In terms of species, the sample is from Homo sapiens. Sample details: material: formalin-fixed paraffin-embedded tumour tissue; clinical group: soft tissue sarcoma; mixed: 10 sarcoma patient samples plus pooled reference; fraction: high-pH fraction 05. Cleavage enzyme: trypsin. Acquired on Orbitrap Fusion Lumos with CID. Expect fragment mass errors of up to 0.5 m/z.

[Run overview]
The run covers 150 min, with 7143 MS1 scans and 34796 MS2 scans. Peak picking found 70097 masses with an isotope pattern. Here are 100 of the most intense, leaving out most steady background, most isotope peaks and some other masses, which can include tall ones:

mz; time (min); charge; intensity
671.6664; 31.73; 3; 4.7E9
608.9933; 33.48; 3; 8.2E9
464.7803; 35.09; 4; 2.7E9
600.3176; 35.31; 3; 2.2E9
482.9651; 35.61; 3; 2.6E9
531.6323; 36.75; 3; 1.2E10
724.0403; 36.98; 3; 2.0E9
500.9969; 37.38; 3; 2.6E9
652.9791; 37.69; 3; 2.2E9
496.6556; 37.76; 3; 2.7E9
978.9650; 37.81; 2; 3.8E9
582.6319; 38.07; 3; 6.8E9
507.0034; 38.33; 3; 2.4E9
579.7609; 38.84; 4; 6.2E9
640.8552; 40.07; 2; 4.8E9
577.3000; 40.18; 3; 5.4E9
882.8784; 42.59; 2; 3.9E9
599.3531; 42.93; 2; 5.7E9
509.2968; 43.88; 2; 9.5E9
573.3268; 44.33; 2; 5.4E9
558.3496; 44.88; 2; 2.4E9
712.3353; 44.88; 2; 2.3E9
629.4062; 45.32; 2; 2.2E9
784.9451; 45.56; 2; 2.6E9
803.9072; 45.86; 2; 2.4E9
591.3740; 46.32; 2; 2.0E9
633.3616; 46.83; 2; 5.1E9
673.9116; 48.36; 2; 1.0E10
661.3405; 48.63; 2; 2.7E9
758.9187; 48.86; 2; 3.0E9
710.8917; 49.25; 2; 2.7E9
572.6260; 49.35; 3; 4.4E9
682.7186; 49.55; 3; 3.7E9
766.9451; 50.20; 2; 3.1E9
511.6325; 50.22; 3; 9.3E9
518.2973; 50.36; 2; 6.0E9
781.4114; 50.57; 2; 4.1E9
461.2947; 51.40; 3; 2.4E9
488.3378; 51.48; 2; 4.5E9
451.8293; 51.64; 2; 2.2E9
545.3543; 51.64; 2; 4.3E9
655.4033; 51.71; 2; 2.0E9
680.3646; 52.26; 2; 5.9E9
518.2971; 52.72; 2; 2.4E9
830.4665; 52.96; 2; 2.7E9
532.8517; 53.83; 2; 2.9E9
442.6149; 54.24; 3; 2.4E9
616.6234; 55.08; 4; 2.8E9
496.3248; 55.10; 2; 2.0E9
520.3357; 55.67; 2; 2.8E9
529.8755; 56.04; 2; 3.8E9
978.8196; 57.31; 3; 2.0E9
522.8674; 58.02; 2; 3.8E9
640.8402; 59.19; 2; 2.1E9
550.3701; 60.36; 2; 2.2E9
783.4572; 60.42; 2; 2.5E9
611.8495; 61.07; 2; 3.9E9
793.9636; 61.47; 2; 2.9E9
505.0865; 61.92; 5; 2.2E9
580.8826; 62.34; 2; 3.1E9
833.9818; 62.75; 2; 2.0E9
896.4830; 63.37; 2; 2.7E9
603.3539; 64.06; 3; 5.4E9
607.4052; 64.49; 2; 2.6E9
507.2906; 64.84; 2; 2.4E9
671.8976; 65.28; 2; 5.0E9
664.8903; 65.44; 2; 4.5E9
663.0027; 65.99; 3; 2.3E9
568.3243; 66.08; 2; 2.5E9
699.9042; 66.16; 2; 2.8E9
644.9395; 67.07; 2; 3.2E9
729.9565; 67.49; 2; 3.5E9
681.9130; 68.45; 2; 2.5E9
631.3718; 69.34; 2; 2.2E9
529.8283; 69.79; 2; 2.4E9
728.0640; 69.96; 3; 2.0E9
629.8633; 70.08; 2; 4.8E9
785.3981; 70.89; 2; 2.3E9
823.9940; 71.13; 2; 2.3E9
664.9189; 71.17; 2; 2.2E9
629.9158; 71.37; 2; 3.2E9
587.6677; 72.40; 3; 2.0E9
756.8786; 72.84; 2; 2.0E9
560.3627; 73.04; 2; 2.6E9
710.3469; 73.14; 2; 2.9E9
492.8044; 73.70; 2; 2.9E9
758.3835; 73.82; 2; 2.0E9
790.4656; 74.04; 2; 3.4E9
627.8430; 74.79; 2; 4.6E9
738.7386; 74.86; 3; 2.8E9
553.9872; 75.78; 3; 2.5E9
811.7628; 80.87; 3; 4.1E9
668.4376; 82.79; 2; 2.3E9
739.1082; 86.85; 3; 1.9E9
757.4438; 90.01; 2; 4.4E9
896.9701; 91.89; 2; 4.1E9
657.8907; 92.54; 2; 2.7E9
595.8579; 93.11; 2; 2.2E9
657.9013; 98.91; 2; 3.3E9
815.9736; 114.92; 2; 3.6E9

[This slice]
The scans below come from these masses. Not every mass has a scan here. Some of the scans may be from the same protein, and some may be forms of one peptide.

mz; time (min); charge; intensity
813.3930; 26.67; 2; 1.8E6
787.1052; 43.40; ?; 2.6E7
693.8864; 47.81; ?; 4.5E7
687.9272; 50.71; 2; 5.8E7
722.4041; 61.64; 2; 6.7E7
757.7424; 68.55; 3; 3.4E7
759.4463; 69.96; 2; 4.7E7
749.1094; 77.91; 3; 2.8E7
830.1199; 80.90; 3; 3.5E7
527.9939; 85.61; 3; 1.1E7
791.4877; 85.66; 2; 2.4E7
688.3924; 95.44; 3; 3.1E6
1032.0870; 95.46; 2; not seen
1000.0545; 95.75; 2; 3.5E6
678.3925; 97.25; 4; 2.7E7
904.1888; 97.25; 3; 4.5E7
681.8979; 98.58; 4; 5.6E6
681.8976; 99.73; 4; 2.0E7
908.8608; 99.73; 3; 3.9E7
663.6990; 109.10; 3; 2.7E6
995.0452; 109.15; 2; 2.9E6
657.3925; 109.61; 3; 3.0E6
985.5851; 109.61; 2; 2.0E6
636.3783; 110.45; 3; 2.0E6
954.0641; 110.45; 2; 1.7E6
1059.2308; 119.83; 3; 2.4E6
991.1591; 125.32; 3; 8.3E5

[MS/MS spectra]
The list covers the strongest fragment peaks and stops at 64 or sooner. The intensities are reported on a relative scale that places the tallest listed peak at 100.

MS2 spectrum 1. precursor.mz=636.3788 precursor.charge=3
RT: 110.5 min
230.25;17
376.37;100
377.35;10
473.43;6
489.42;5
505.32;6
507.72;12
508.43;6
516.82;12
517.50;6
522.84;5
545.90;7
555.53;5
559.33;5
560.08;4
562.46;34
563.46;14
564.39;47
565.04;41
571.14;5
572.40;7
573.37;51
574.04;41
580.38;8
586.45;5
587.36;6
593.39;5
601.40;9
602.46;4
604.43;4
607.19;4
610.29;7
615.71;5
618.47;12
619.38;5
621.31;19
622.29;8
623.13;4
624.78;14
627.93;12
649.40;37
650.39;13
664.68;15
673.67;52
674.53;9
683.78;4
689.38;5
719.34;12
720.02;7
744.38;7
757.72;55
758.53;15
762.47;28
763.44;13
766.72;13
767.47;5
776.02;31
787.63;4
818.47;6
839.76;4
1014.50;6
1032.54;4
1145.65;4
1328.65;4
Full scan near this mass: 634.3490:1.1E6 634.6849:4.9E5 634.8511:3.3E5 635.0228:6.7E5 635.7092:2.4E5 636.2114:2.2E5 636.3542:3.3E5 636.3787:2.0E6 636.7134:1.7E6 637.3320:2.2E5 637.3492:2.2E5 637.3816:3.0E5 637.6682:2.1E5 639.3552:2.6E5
Explained peaks:
y1 376.37
y1 M+1 377.35
b7-H2O++ 507.72
b7++ 516.82
y2 562.46
y2 M+1 563.46
b8-H2O++ 564.39
b8++ 573.37
y8-H2O++ 586.45
a3 593.39
b3 621.31
b3 M+1 622.29
y3 649.40
y3 M+1 650.39
b10-H2O++ 664.68
b10++ 673.67
y4-H2O 744.38
b11-H2O++ 757.72
y4 762.47
y4 M+1 763.44
b11++ 766.72
b7 1032.54
b8 1145.65
Best hit: [+229.1629]-DYIPLNSILSWK[+229.1629]
Certainty: 99%
Other candidates: none found
Source protein: ADP-ribose glycohydrolase MACROD2 (MACROD2, A1Z1Q3)

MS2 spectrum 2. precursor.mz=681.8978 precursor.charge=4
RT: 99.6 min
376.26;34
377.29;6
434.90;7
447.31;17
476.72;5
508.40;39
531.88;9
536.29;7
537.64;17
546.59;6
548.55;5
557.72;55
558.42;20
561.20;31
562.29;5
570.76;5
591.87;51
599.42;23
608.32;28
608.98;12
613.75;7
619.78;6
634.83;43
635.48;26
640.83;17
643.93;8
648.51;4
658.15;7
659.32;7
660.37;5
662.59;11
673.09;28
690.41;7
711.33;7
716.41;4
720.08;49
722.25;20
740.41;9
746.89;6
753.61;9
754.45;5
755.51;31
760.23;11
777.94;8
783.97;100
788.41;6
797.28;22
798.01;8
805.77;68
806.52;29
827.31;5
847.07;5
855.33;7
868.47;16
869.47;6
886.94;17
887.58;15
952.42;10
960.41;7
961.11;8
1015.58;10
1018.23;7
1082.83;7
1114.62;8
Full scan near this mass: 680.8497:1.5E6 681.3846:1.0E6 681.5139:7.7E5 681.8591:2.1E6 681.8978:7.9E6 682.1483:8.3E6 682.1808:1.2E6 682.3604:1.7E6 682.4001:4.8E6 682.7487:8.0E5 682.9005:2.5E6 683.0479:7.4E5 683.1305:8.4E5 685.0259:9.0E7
Explained peaks: nothing assigned
Best hit: no confident match

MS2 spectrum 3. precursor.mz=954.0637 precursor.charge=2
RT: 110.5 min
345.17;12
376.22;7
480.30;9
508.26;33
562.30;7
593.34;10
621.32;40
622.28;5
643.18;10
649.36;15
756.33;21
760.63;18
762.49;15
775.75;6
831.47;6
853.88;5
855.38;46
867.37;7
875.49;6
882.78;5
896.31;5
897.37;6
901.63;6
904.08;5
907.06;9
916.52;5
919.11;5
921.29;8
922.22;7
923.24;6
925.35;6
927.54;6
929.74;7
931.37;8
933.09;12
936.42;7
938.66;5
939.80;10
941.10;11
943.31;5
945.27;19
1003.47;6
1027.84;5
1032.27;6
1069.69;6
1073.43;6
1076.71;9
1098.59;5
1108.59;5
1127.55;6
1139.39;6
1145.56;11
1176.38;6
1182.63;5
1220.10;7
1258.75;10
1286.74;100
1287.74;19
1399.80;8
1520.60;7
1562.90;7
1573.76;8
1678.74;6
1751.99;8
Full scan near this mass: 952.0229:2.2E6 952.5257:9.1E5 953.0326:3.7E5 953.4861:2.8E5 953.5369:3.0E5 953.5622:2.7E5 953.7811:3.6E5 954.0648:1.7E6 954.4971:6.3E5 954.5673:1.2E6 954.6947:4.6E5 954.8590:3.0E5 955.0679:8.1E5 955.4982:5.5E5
The same neutral mass as scan 1, at another charge and at about the same time. The peaks in common include scan 1's b3, b8, y1, y2, y3 and y4.
Explained peaks:
b1 345.17
y1 376.22
a2 480.30
b2 508.26
y2 562.30
a3 593.34
b3 621.32
b3 M+1 622.28
y3 649.36
y4 762.49
b5 831.47
y5 875.49
b6-H2O 927.54
parent-H2O++ 945.27
y7 1076.71
b8-H2O 1127.55
b8 1145.56
b9 1258.75
y9 1286.74
y9 M+1 1287.74
y10 1399.80
y11 1562.90
Best hit: [+229.1629]-DYIPLNSILSWK[+229.1629]
Certainty: 99%
Other candidates: none found
Source protein: ADP-ribose glycohydrolase MACROD2 (MACROD2, A1Z1Q3)

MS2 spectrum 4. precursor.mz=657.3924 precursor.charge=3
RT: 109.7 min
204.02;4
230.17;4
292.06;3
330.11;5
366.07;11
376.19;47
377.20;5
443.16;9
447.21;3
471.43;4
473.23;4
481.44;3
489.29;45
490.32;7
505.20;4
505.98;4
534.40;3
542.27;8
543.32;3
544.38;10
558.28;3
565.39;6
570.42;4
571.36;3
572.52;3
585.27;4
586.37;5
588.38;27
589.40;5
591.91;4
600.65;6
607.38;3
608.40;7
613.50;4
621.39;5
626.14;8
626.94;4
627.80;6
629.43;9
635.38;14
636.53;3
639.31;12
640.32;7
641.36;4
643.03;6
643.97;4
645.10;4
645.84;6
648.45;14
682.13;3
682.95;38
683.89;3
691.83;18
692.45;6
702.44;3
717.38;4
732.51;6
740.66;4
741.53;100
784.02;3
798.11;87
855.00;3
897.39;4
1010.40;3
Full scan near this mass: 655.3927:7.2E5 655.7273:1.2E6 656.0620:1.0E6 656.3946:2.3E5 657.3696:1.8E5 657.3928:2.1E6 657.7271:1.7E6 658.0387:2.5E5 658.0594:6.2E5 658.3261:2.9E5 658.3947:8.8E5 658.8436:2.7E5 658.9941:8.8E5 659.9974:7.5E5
Explained peaks:
y1 376.19
y1 M+1 377.20
y6-H2O++ 443.16
y2 489.29
y3-H2O 570.42
y3 588.38
y3 M+1 589.40
b9++ or b3-H2O 635.38
b10-H2O++ 682.95
b10++ 691.83
b11++ 741.53
b12++ 798.11
b5 897.39
b6 1010.40
Best hit: [+229.1629]-YPYLMLGDSLVLK[+229.1629]
Certainty: 99%
Other candidates: none found
Source protein: Protein O-glucosyltransferase 3 (POGLUT3, Q7Z4H8)

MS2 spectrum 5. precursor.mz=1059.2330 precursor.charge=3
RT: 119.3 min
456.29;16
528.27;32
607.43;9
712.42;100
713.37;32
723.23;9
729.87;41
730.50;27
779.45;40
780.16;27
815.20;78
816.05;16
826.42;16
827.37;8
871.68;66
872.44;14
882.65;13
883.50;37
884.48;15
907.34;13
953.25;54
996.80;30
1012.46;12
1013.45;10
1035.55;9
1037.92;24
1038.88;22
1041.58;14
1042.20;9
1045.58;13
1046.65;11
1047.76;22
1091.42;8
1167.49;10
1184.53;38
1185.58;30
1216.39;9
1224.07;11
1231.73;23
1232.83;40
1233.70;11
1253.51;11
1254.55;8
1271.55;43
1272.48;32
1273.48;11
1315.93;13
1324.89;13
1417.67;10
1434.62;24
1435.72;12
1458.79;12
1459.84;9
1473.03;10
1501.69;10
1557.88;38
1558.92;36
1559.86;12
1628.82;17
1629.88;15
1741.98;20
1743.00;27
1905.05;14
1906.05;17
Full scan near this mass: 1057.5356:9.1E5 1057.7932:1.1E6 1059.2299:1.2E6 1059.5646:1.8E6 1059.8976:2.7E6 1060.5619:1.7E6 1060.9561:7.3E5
Explained peaks:
b2 456.29
y5 528.27
y7 712.42
y7 M+1 713.37
b12++ 779.45
b13++ 815.20
y8 826.42
y8 M+1 827.37
b14++ 871.68
b6 882.65
y9 883.50
y9 M+1 884.48
b15++ 953.25
b16++ 996.80
y10 1012.46
y10 M+1 1013.45
b7 1045.58
y12-NH3 1167.49
y12 1184.53
y12 M+1 1185.58
b9 1231.73
b21++ 1232.83
y13-H2O 1253.51
y13 1271.55
y13 M+1 1272.48
b23-H2O++ 1315.93
b23++ 1324.89
y27++ or y14-NH3 1417.67
y14 1434.62
y14 M+1 1435.72
b11 1458.79
b11 M+1 1459.84
b26++ 1473.03
b27++ 1501.69
b12 1557.88
b12 M+1 1558.92
b13 1628.82
b13 M+1 1629.88
b14 1741.98
b15 1905.05
b15 M+1 1906.05
Best hit: [+229.1629]-LIPDTLYSVNLVALYSDGEGNPSPAQGR
Certainty: 99%
Other candidates: none found
Source protein: Collagen alpha-1(XII) chain (COL12A1, Q99715)

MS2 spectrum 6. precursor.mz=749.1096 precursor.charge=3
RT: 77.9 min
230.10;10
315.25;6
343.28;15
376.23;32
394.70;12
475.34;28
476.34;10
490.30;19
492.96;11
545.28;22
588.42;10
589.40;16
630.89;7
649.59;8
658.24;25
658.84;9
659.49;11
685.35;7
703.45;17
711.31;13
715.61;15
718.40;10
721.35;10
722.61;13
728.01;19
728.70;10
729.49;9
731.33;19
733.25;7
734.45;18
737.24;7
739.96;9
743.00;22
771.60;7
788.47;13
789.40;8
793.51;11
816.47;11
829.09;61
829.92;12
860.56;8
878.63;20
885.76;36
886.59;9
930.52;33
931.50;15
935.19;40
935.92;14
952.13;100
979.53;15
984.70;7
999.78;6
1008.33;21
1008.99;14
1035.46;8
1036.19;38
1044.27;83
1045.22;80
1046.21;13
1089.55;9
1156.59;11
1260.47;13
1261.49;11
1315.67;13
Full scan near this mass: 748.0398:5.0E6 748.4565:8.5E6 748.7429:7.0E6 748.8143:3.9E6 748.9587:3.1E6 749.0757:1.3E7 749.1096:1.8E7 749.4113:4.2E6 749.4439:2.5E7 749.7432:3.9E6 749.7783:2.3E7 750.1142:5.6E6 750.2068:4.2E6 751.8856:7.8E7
Explained peaks:
a1 315.25
b1 343.28
b2 490.30
b3 589.40
y9-H2O++ 649.59
y9++ 658.24
b5-H2O 685.35
b5 703.45
y10++ 715.61
y4-NH3 771.60
y4 788.47
y4 M+1 789.40
b6 816.47
y13++ 829.09
y14++ 878.63
b7 930.52
b7 M+1 931.50
y15++ 952.13
b14++ 979.53
b15++ 1036.19
y7 1089.55
b9 1156.59
y9 1315.67
Best hit: [+229.1629]-IFVGGLNPEATEE[+14.0157]K[+229.1629]IR
Certainty: 85%
Other candidates: none found
Source protein: a variant or close relative of Heterogeneous nuclear ribonucleoprotein A/B (HNRNPAB, Q99729)

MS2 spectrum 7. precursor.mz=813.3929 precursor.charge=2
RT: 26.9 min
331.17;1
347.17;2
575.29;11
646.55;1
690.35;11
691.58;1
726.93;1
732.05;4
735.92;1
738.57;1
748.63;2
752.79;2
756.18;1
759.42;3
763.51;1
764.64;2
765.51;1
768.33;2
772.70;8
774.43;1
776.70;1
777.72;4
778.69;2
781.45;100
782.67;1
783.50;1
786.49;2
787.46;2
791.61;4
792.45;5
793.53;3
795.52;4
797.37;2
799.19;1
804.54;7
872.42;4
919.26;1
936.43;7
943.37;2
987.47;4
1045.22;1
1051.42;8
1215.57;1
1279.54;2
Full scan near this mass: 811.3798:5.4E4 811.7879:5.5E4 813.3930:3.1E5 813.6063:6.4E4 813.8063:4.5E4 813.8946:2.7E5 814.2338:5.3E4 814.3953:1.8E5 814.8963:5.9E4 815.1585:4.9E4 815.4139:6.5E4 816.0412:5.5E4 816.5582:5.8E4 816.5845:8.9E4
Explained peaks:
y3 347.17
y5 575.29
y6 690.35
y7-H2O 787.46
b6 936.43
b7 1051.42
b9 1279.54
Best hit: [+229.1629]-TM[+15.9949]QNTN[+0.9840]DVETAR
Certainty: 20%
Other candidates: [+229.1629]-TM[+15.9949]Q[+0.9840]NTNDVETAR, 20%; [+229.1629]-TM[+15.9949]QN[+0.9840]TNDVETAR, 15%
Source protein: Catenin beta-1 (CTNNB1, P35222), if the peptide is right

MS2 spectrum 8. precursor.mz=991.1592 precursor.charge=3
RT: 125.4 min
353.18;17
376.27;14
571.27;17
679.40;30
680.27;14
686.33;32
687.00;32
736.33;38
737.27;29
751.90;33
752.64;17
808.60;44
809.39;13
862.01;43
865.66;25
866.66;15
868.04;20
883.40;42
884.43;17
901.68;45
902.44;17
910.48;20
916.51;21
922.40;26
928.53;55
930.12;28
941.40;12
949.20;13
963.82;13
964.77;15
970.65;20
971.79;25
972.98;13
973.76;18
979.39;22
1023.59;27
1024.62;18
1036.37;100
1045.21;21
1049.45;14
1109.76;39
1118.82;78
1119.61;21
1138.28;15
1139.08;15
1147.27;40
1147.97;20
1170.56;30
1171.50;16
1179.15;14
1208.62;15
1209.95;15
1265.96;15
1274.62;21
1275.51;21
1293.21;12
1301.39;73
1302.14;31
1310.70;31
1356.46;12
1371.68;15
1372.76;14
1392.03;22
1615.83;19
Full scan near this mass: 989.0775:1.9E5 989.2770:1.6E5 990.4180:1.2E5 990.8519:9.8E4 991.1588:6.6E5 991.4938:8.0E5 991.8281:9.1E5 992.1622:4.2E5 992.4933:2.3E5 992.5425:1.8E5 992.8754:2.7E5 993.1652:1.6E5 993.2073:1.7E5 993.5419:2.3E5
Explained peaks:
y3 353.18
b3 571.27
y7 679.40
y7 M+1 680.27
y8 736.33
b11++ 751.90
b12++ 808.60
y9 883.40
y9 M+1 884.43
b14++ 901.68
b6 910.48
b15++ 930.12
b7 1023.59
b7 M+1 1024.62
b17++ 1045.21
b18-H2O++ 1109.76
b18++ 1118.82
b19-H2O++ 1138.28
b19++ 1147.27
y12 1170.56
y12 M+1 1171.50
b9 1208.62
b22++ 1274.62
b23-H2O++ 1301.39
y14 1356.46
b10 1371.68
b10 M+1 1372.76
b24++ 1392.03
b12 1615.83
Best hit: [+229.1629]-INNPELLGQYMIDAGTEFGPGTAYGN
Certainty: 90%
Other candidates: none found
Source protein: Endophilin-B1 (SH3GLB1, Q9Y371)

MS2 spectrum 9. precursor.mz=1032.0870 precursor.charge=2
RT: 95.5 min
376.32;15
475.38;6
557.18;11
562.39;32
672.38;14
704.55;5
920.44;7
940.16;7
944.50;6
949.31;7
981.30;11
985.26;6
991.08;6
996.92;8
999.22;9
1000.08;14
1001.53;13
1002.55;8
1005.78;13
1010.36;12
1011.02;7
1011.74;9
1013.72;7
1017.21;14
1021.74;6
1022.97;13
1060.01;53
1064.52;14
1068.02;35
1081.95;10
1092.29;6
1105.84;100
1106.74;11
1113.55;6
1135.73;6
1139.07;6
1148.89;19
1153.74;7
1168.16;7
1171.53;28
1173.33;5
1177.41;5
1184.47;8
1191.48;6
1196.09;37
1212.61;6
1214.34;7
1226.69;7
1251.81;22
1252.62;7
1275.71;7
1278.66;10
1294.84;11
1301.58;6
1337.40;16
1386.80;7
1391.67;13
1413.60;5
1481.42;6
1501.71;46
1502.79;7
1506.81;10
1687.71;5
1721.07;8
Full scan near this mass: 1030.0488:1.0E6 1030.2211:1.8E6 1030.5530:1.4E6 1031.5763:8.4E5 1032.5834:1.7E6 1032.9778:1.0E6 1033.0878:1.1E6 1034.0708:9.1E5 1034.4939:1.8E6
Explained peaks:
y1 376.32
y2 475.38
y3 562.39
b4 672.38
parent-H2O++ 1022.97
y7 1064.52
b8 1113.55
b9 1226.69
y9 1278.66
b10 1386.80
y10 1391.67
b11 1501.71
b11 M+1 1502.79
y11 1506.81
y13 1721.07
Best hit: [+229.1629]-IVDDLTINLC[+57.0215]N[+0.9840]SVK[+229.1629]
Certainty: 99%
Other candidates: none found
Source protein: Collagen alpha-1(XII) chain (COL12A1, Q99715)

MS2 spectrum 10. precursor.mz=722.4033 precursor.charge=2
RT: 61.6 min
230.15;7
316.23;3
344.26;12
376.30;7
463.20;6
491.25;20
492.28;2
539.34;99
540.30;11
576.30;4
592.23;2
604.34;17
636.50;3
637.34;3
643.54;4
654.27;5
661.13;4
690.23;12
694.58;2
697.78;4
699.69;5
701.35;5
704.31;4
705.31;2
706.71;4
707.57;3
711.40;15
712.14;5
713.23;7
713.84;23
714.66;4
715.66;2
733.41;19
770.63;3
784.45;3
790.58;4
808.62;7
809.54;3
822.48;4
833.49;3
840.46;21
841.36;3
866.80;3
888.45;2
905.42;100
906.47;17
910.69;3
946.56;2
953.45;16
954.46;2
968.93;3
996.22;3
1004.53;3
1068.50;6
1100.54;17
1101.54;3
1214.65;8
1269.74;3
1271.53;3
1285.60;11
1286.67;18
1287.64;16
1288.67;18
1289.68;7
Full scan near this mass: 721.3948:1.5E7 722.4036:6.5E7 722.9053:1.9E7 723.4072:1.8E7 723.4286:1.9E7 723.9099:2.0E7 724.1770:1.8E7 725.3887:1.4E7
Explained peaks:
a1 316.23
b1 344.26
y1 376.30
a2 463.20
b2 491.25
b2 M+1 492.28
y2 539.34
y2 M+1 540.30
a3 576.30
b3 604.34
y3 654.27
y4 711.40
b4 733.41
y5-H2O 822.48
y5 840.46
y5 M+1 841.36
b6-NH3 888.45
b6 905.42
b6 M+1 906.47
y6 953.45
y6 M+1 954.46
b7 1068.50
y7 1100.54
y7 M+1 1101.54
Best hit: [+229.1629]-NFIEGDYK[+229.1629]
Certainty: 99%
Other candidates: none found
Source protein: Endophilin-B1 (SH3GLB1, Q9Y371)

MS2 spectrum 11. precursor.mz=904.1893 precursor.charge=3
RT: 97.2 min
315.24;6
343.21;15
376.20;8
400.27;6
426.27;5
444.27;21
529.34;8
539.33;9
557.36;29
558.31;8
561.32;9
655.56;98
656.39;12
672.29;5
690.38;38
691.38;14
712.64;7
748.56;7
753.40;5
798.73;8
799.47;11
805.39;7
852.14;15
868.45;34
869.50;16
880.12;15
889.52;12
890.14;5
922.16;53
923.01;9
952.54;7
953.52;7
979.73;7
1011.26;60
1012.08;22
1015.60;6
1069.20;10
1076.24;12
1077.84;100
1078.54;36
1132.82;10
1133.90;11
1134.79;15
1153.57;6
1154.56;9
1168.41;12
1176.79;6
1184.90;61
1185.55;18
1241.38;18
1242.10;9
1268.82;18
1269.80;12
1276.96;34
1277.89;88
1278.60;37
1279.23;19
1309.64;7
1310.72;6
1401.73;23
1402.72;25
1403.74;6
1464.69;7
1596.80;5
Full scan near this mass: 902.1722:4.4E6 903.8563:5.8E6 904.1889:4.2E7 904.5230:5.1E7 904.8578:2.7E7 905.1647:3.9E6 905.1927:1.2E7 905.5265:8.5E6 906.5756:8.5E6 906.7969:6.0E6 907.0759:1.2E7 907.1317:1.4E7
Explained peaks:
a1 315.24
b1 343.21
y1 376.20
b2-H2O 426.27
b2 444.27
a3 529.34
b3-H2O 539.33
b3 557.36
b3 M+1 558.31
y3 561.32
y7++ 655.56
y4-H2O 672.29
y4 690.38
y4 M+1 691.38
y9++ 748.56
b5 753.40
y10++ 798.73
y5 805.39
b6 868.45
b6 M+1 869.50
b12++ 880.12
y12++ 922.16
y6 952.54
y13++ 979.73
b14++ 1011.26
b7 1015.60
y15++ 1077.84
b16++ 1132.82
y16++ 1133.90
b17++ 1168.41
y17++ 1184.90
y7 1309.64
y7 M+1 1310.72
b11 1401.73
b11 M+1 1402.72
y10 1596.80
Best hit: [+229.1629]-ITLPVDFVTADK[+229.1629]FDENAK[+229.1629]
Certainty: 99%
Other candidates: none found
Source protein: Phosphoglycerate kinase 1 (PGK1, P00558)

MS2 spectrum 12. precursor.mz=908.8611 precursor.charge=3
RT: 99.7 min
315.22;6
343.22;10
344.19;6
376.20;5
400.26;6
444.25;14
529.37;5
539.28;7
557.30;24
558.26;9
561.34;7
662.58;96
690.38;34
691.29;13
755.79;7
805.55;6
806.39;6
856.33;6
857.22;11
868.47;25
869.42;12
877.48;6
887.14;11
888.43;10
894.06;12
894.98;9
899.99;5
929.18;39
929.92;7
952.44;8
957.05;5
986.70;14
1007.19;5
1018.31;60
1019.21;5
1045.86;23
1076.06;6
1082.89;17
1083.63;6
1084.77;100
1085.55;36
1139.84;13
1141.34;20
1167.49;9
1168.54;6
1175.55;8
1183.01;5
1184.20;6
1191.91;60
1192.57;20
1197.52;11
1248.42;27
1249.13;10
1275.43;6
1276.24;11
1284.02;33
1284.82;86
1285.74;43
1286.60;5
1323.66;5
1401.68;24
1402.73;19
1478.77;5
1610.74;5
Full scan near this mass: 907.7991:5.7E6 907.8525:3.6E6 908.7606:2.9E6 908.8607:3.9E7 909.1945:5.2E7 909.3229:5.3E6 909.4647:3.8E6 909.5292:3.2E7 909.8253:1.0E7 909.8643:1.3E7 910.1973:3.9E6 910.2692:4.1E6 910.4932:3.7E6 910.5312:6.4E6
Explained peaks: nothing assigned
Best hit: no confident match

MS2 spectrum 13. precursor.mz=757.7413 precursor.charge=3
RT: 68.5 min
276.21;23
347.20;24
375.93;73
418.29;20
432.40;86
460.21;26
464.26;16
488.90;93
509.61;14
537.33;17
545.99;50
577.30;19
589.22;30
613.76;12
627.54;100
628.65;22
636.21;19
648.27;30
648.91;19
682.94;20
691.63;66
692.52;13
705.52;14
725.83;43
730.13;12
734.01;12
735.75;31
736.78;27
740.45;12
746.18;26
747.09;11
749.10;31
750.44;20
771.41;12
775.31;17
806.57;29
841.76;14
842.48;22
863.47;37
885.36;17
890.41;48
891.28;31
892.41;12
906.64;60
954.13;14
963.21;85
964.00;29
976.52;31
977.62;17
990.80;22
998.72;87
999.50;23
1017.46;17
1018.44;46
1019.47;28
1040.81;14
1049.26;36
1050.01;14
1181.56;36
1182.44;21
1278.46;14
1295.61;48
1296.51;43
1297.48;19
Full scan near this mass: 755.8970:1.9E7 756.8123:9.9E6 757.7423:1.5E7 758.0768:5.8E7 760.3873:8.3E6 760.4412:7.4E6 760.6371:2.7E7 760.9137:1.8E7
Explained peaks:
y2 276.21
y3 347.20
b5++ 375.93
b6++ 432.40
y4 460.21
b7++ 488.90
y9++ 509.61
b3 537.33
b8++ 545.99
y5 589.22
b9++ 627.54
b4 636.21
y11++ 648.27
b10++ 691.63
b11++ 749.10
b5 750.44
y7 775.31
b12++ 806.57
b13++ 841.76
b6 863.47
y8 890.41
y8 M+1 891.28
b14++ 906.64
b15-H2O++ 954.13
b15++ 963.21
b7 976.52
b7 M+1 977.62
b16++ 998.72
y9 1018.44
y9 M+1 1019.47
b17++ 1049.26
y10 1181.56
y10 M+1 1182.44
y11 1295.61
y11 M+1 1296.51
Best hit: [+229.1629]-HAVVNLINYQDDAELATR
Certainty: 99%
Other candidates: none found
Source protein: Catenin beta-1 (CTNNB1, P35222)

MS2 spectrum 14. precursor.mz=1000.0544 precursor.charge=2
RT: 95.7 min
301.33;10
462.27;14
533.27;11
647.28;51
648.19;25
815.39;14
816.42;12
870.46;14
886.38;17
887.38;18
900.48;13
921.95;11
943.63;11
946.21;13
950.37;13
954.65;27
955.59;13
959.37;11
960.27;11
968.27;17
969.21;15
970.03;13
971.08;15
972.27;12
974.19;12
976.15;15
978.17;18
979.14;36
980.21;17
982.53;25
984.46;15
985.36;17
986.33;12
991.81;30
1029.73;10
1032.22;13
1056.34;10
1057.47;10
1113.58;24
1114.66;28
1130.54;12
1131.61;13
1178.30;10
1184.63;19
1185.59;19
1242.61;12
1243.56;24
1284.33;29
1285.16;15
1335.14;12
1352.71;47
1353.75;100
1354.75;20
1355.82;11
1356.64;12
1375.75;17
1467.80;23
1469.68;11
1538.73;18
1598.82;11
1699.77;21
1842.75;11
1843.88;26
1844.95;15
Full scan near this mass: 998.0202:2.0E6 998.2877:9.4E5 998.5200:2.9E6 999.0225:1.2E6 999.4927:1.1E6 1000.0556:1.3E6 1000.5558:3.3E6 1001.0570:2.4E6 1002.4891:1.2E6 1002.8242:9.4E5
Explained peaks:
b4 647.28
b4 M+1 648.19
b6 815.39
y7 870.46
b7 886.38
parent-NH3++ 991.81
y10 1113.58
y11 1184.63
b11 1242.61
y13 1352.71
y14 1467.80
y15 1538.73
Best hit: [+229.1629]-AC[+57.0215]AN[+0.9840]PAAGSVILLENLR
Certainty: 95%
Other candidates: none found
Source protein: Phosphoglycerate kinase 1 (PGK1, P00558)

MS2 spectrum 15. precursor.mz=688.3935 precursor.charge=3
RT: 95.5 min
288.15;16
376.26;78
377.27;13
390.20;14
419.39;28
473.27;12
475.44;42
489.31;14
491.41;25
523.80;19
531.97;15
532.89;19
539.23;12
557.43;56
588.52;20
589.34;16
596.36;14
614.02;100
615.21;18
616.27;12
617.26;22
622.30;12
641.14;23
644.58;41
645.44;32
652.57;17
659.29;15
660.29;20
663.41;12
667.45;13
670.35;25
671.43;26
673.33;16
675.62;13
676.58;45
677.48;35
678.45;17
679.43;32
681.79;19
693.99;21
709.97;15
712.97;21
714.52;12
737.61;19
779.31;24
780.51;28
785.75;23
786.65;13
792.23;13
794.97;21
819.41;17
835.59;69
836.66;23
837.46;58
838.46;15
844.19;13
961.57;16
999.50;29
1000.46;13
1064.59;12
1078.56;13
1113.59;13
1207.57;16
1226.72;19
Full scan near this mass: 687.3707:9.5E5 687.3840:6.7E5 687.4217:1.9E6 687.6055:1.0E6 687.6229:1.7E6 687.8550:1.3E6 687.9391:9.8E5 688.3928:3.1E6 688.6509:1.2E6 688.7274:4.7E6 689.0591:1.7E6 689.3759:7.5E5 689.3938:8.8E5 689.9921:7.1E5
The same neutral mass as scan 9, at another charge and at about the same time. The peaks in common include that scan's b9, y1, y2 and y7.
Explained peaks:
y1 376.26
y1 M+1 377.27
y5++ 419.39
y2 475.44
b7-H2O++ 491.41
y7++ 532.89
b3 or b8++ 557.43
b9++ 614.02
y4 677.48
y4 M+1 678.45
b10++ 693.99
b12++ 794.97
b13-H2O++ 835.59
y5 837.46
y5 M+1 838.46
y7 1064.59
b9 1226.72
Best hit: [+229.1629]-IVDDLTINLC[+57.0215]N[+0.9840]SVK[+229.1629]
Certainty: 90%
Other candidates: none found
Source protein: Collagen alpha-1(XII) chain (COL12A1, Q99715)

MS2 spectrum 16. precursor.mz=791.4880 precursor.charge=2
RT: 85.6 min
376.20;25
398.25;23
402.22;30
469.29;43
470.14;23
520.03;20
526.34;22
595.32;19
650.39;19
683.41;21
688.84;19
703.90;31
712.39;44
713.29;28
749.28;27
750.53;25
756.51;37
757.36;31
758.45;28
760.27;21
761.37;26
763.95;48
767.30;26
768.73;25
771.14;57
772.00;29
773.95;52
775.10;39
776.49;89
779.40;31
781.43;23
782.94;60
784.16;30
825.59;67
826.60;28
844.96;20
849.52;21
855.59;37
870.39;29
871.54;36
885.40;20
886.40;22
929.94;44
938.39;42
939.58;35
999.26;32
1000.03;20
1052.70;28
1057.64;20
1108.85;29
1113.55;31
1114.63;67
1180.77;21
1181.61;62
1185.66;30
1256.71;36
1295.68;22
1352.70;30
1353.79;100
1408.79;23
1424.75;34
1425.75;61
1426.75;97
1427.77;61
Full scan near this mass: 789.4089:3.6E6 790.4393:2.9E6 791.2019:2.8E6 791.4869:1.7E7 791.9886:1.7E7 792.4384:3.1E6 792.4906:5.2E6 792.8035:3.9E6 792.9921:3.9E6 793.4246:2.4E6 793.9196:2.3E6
Relative to scan 14, the neutral mass is about 417.13 Da lighter. Shared peaks include that scan's y7 and y10. Moved by the same mass: that scan's b6 to 398.25 (b2 here), b7 to 469.29 (b3 here), b11 to 825.59 (b7 here).
Explained peaks:
b2 398.25
y3 402.22
b3 469.29
b4 526.34
b5-H2O 595.32
b6 712.39
b7 825.59
b7 M+1 826.60
y7 870.39
b8 938.39
y10 1113.55
b10 1180.77
Best hit: [+229.1629]-PAAGSVILLENLR
Certainty: 99%
Other candidates: none found
Source protein: Phosphoglycerate kinase 1 (PGK1, P00558)

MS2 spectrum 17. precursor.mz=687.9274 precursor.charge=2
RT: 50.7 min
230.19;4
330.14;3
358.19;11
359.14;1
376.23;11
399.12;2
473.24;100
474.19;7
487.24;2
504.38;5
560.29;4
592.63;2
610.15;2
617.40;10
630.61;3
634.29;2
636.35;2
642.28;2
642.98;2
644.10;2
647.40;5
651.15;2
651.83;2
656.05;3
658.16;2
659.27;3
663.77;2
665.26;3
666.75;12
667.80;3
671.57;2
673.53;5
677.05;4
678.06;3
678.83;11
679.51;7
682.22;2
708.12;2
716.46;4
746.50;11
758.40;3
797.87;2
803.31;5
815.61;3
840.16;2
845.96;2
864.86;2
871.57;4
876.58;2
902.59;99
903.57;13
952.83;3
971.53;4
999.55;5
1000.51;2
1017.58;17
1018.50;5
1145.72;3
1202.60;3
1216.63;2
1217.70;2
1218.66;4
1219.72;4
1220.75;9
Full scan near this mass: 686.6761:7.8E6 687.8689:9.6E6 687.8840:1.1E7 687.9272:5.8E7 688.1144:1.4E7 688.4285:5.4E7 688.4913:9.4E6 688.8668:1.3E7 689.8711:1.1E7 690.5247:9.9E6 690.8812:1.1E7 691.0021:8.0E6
Explained peaks:
a1 330.14
b1 358.19
y1 376.23
b2 473.24
b2 M+1 474.19
y2 504.38
b3 560.29
y3 617.40
b4-NH3 642.28
b4 659.27
parent-H2O++ 678.83
y4 716.46
b5 758.40
y5 815.61
b6 871.57
y6 902.59
y6 M+1 903.57
a7 971.53
y7 1017.58
y7 M+1 1018.50
Best hit: [+229.1629]-QN[+0.9840]SVVLQK[+229.1629]
Certainty: 99%
Other candidates: none found
Source protein: Collagen alpha-1(XII) chain (COL12A1, Q99715)

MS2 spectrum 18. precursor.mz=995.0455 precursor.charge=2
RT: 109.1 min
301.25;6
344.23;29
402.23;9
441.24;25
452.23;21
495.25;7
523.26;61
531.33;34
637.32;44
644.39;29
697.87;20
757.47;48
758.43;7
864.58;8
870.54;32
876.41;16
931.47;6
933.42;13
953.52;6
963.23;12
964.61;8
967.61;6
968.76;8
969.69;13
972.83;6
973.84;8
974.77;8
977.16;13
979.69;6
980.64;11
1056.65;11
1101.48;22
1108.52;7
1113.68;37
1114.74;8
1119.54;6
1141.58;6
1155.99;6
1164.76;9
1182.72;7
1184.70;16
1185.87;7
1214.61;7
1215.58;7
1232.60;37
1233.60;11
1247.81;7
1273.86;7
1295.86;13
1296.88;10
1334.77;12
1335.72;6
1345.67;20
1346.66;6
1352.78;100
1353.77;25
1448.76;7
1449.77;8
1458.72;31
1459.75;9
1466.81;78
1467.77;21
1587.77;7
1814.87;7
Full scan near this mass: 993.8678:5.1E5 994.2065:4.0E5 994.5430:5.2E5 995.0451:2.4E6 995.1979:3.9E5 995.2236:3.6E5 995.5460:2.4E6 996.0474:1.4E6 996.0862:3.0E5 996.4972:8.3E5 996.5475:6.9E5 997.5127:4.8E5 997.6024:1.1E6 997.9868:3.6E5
Compared with scan 14, the neutral mass is about 10.02 Da lighter. The peaks in common include that scan's y7, y10, y11 and y13. Shifted by that mass: scan 14's b4 to 637.32, b7 to 876.41, b11 to 1232.60.
Explained peaks:
b1 301.25
y3 402.23
b2 452.23
a3 495.25
b3 523.26
y4 531.33
b4 637.32
y5 644.39
y6 757.47
y6 M+1 758.43
y7 870.54
b7 876.41
b8 933.42
y8 969.69
y9 1056.65
b10-H2O 1101.48
y10 1113.68
y10 M+1 1114.74
b10 1119.54
y11 1184.70
y11 M+1 1185.87
b11-H2O 1214.61
b11-NH3 1215.58
b11 1232.60
b11 M+1 1233.60
y13-H2O 1334.77
b12 1345.67
b12 M+1 1346.66
y13 1352.78
y13 M+1 1353.77
y14-H2O 1448.76
y14-NH3 1449.77
b13 1458.72
b13 M+1 1459.75
y14 1466.81
y14 M+1 1467.77
b14 1587.77
b16 1814.87
Best hit: [+229.1629]-AC[+47.9847]ANPAAGSVILLENLR
Certainty: 90%
Other candidates: none found
Source protein: Phosphoglycerate kinase 1 (PGK1, P00558)

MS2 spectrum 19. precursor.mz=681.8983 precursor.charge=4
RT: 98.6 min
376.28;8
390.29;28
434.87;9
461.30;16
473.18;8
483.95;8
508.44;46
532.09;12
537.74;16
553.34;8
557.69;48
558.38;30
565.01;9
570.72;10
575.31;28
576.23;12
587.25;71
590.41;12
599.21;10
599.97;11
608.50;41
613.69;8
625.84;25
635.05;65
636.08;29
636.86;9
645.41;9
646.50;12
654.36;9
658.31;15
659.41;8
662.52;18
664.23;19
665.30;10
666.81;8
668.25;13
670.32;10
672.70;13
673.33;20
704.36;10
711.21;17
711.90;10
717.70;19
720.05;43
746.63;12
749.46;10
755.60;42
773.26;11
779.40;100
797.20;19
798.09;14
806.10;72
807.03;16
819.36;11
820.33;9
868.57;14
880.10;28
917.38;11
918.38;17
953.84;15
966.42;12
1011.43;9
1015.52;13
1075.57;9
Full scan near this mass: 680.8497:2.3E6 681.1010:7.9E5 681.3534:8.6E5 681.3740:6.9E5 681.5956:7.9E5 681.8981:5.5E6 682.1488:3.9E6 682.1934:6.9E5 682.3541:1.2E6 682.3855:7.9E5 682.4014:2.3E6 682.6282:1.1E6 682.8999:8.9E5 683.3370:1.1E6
Explained peaks: nothing assigned
Best hit: no reliable match

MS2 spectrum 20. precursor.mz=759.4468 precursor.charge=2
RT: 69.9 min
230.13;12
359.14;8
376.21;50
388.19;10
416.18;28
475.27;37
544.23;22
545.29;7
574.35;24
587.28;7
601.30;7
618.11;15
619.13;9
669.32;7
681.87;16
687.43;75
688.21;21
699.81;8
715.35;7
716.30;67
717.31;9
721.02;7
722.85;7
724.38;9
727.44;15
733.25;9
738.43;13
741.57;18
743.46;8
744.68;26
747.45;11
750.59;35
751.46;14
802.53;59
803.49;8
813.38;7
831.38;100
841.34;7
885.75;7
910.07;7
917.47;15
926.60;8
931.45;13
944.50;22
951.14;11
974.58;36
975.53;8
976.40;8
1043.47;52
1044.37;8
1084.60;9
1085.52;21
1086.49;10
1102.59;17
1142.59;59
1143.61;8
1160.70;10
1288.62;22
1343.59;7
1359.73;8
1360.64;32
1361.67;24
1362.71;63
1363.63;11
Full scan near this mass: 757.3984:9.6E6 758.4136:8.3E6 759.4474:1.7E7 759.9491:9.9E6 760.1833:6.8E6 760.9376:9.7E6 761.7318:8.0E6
Explained peaks:
y1-NH3 359.14
y1 376.21
a1 388.19
b1 416.18
y2 475.27
b2 544.23
b2 M+1 545.29
y3 574.35
b3 601.30
y4 687.43
b4 716.30
b4 M+1 717.31
parent-H2O++ 750.59
y5 802.53
y5 M+1 803.49
b5-H2O 813.38
b5 831.38
y6 917.47
b6 944.50
y7 974.58
y7 M+1 975.53
b7 1043.47
b7 M+1 1044.37
y8-H2O 1084.60
y8-NH3 1085.52
y8-NH3 M+1 1086.49
y8 1102.59
b8 1142.59
b8 M+1 1143.61
Best hit: [+229.1629]-WQGN[+0.9840]DIVVK[+229.1629]
Certainty: 98%
Other candidates: none found
Source protein: Scaffold protein ILK (ILK, Q13418)

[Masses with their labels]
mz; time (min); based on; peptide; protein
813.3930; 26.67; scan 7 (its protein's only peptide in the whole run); [+229.1629]-TM[+15.9949]QNTN[+0.9840]DVETAR (only a guess); CTNNB1, if the peptide is right (rests on one peptide)
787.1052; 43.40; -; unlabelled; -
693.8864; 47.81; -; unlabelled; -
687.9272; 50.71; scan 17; [+229.1629]-QN[+0.9840]SVVLQK[+229.1629]; COL12A1
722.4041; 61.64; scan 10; [+229.1629]-NFIEGDYK[+229.1629]; SH3GLB1
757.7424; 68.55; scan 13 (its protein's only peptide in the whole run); [+229.1629]-HAVVNLINYQDDAELATR; CTNNB1 (rests on one peptide)
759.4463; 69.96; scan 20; [+229.1629]-WQGN[+0.9840]DIVVK[+229.1629]; ILK
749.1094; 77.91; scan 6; [+229.1629]-IFVGGLNPEATEE[+14.0157]K[+229.1629]IR; a variant or close relative of HNRNPAB
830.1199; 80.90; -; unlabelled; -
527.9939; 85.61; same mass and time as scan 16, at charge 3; [+229.1629]-PAAGSVILLENLR; PGK1
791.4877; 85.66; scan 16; [+229.1629]-PAAGSVILLENLR; PGK1
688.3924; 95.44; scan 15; [+229.1629]-IVDDLTINLC[+57.0215]N[+0.9840]SVK[+229.1629]; COL12A1
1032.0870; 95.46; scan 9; [+229.1629]-IVDDLTINLC[+57.0215]N[+0.9840]SVK[+229.1629]; COL12A1
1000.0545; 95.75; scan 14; [+229.1629]-AC[+57.0215]AN[+0.9840]PAAGSVILLENLR; PGK1
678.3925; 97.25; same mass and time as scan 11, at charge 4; [+229.1629]-ITLPVDFVTADK[+229.1629]FDENAK[+229.1629]; PGK1
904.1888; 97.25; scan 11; [+229.1629]-ITLPVDFVTADK[+229.1629]FDENAK[+229.1629]; PGK1
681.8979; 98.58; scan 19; unlabelled; -
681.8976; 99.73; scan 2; unlabelled; -
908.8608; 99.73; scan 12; unlabelled; -
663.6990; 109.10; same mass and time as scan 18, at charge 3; [+229.1629]-AC[+47.9847]ANPAAGSVILLENLR; PGK1
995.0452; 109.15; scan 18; [+229.1629]-AC[+47.9847]ANPAAGSVILLENLR; PGK1
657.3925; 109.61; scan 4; [+229.1629]-YPYLMLGDSLVLK[+229.1629]; POGLUT3
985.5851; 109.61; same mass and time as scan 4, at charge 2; [+229.1629]-YPYLMLGDSLVLK[+229.1629]; POGLUT3
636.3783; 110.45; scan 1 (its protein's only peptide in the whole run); [+229.1629]-DYIPLNSILSWK[+229.1629]; MACROD2 (rests on one peptide)
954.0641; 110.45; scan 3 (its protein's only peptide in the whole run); [+229.1629]-DYIPLNSILSWK[+229.1629]; MACROD2 (rests on one peptide)
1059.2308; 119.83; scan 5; [+229.1629]-LIPDTLYSVNLVALYSDGEGNPSPAQGR; COL12A1
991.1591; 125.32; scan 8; [+229.1629]-INNPELLGQYMIDAGTEFGPGTAYGN; SH3GLB1

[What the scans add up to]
- Scans 5, 9, 15 and 17: 3 peptides of Collagen alpha-1(XII) chain (COL12A1, Q99715). These scans cover residues 1367-1380, 1805-1812 and 1994-2021 of its 3063 residues.
- Scans 8 and 10: 2 peptides of Endophilin-B1 (SH3GLB1, Q9Y371). These scans cover residues 91-116 and 149-156 of its 365 residues.
- Scans 11, 14, 16 and 18: 3 peptides of Phosphoglycerate kinase 1 (PGK1, P00558). These scans cover residues 107-123 and 280-297 of its 417 residues.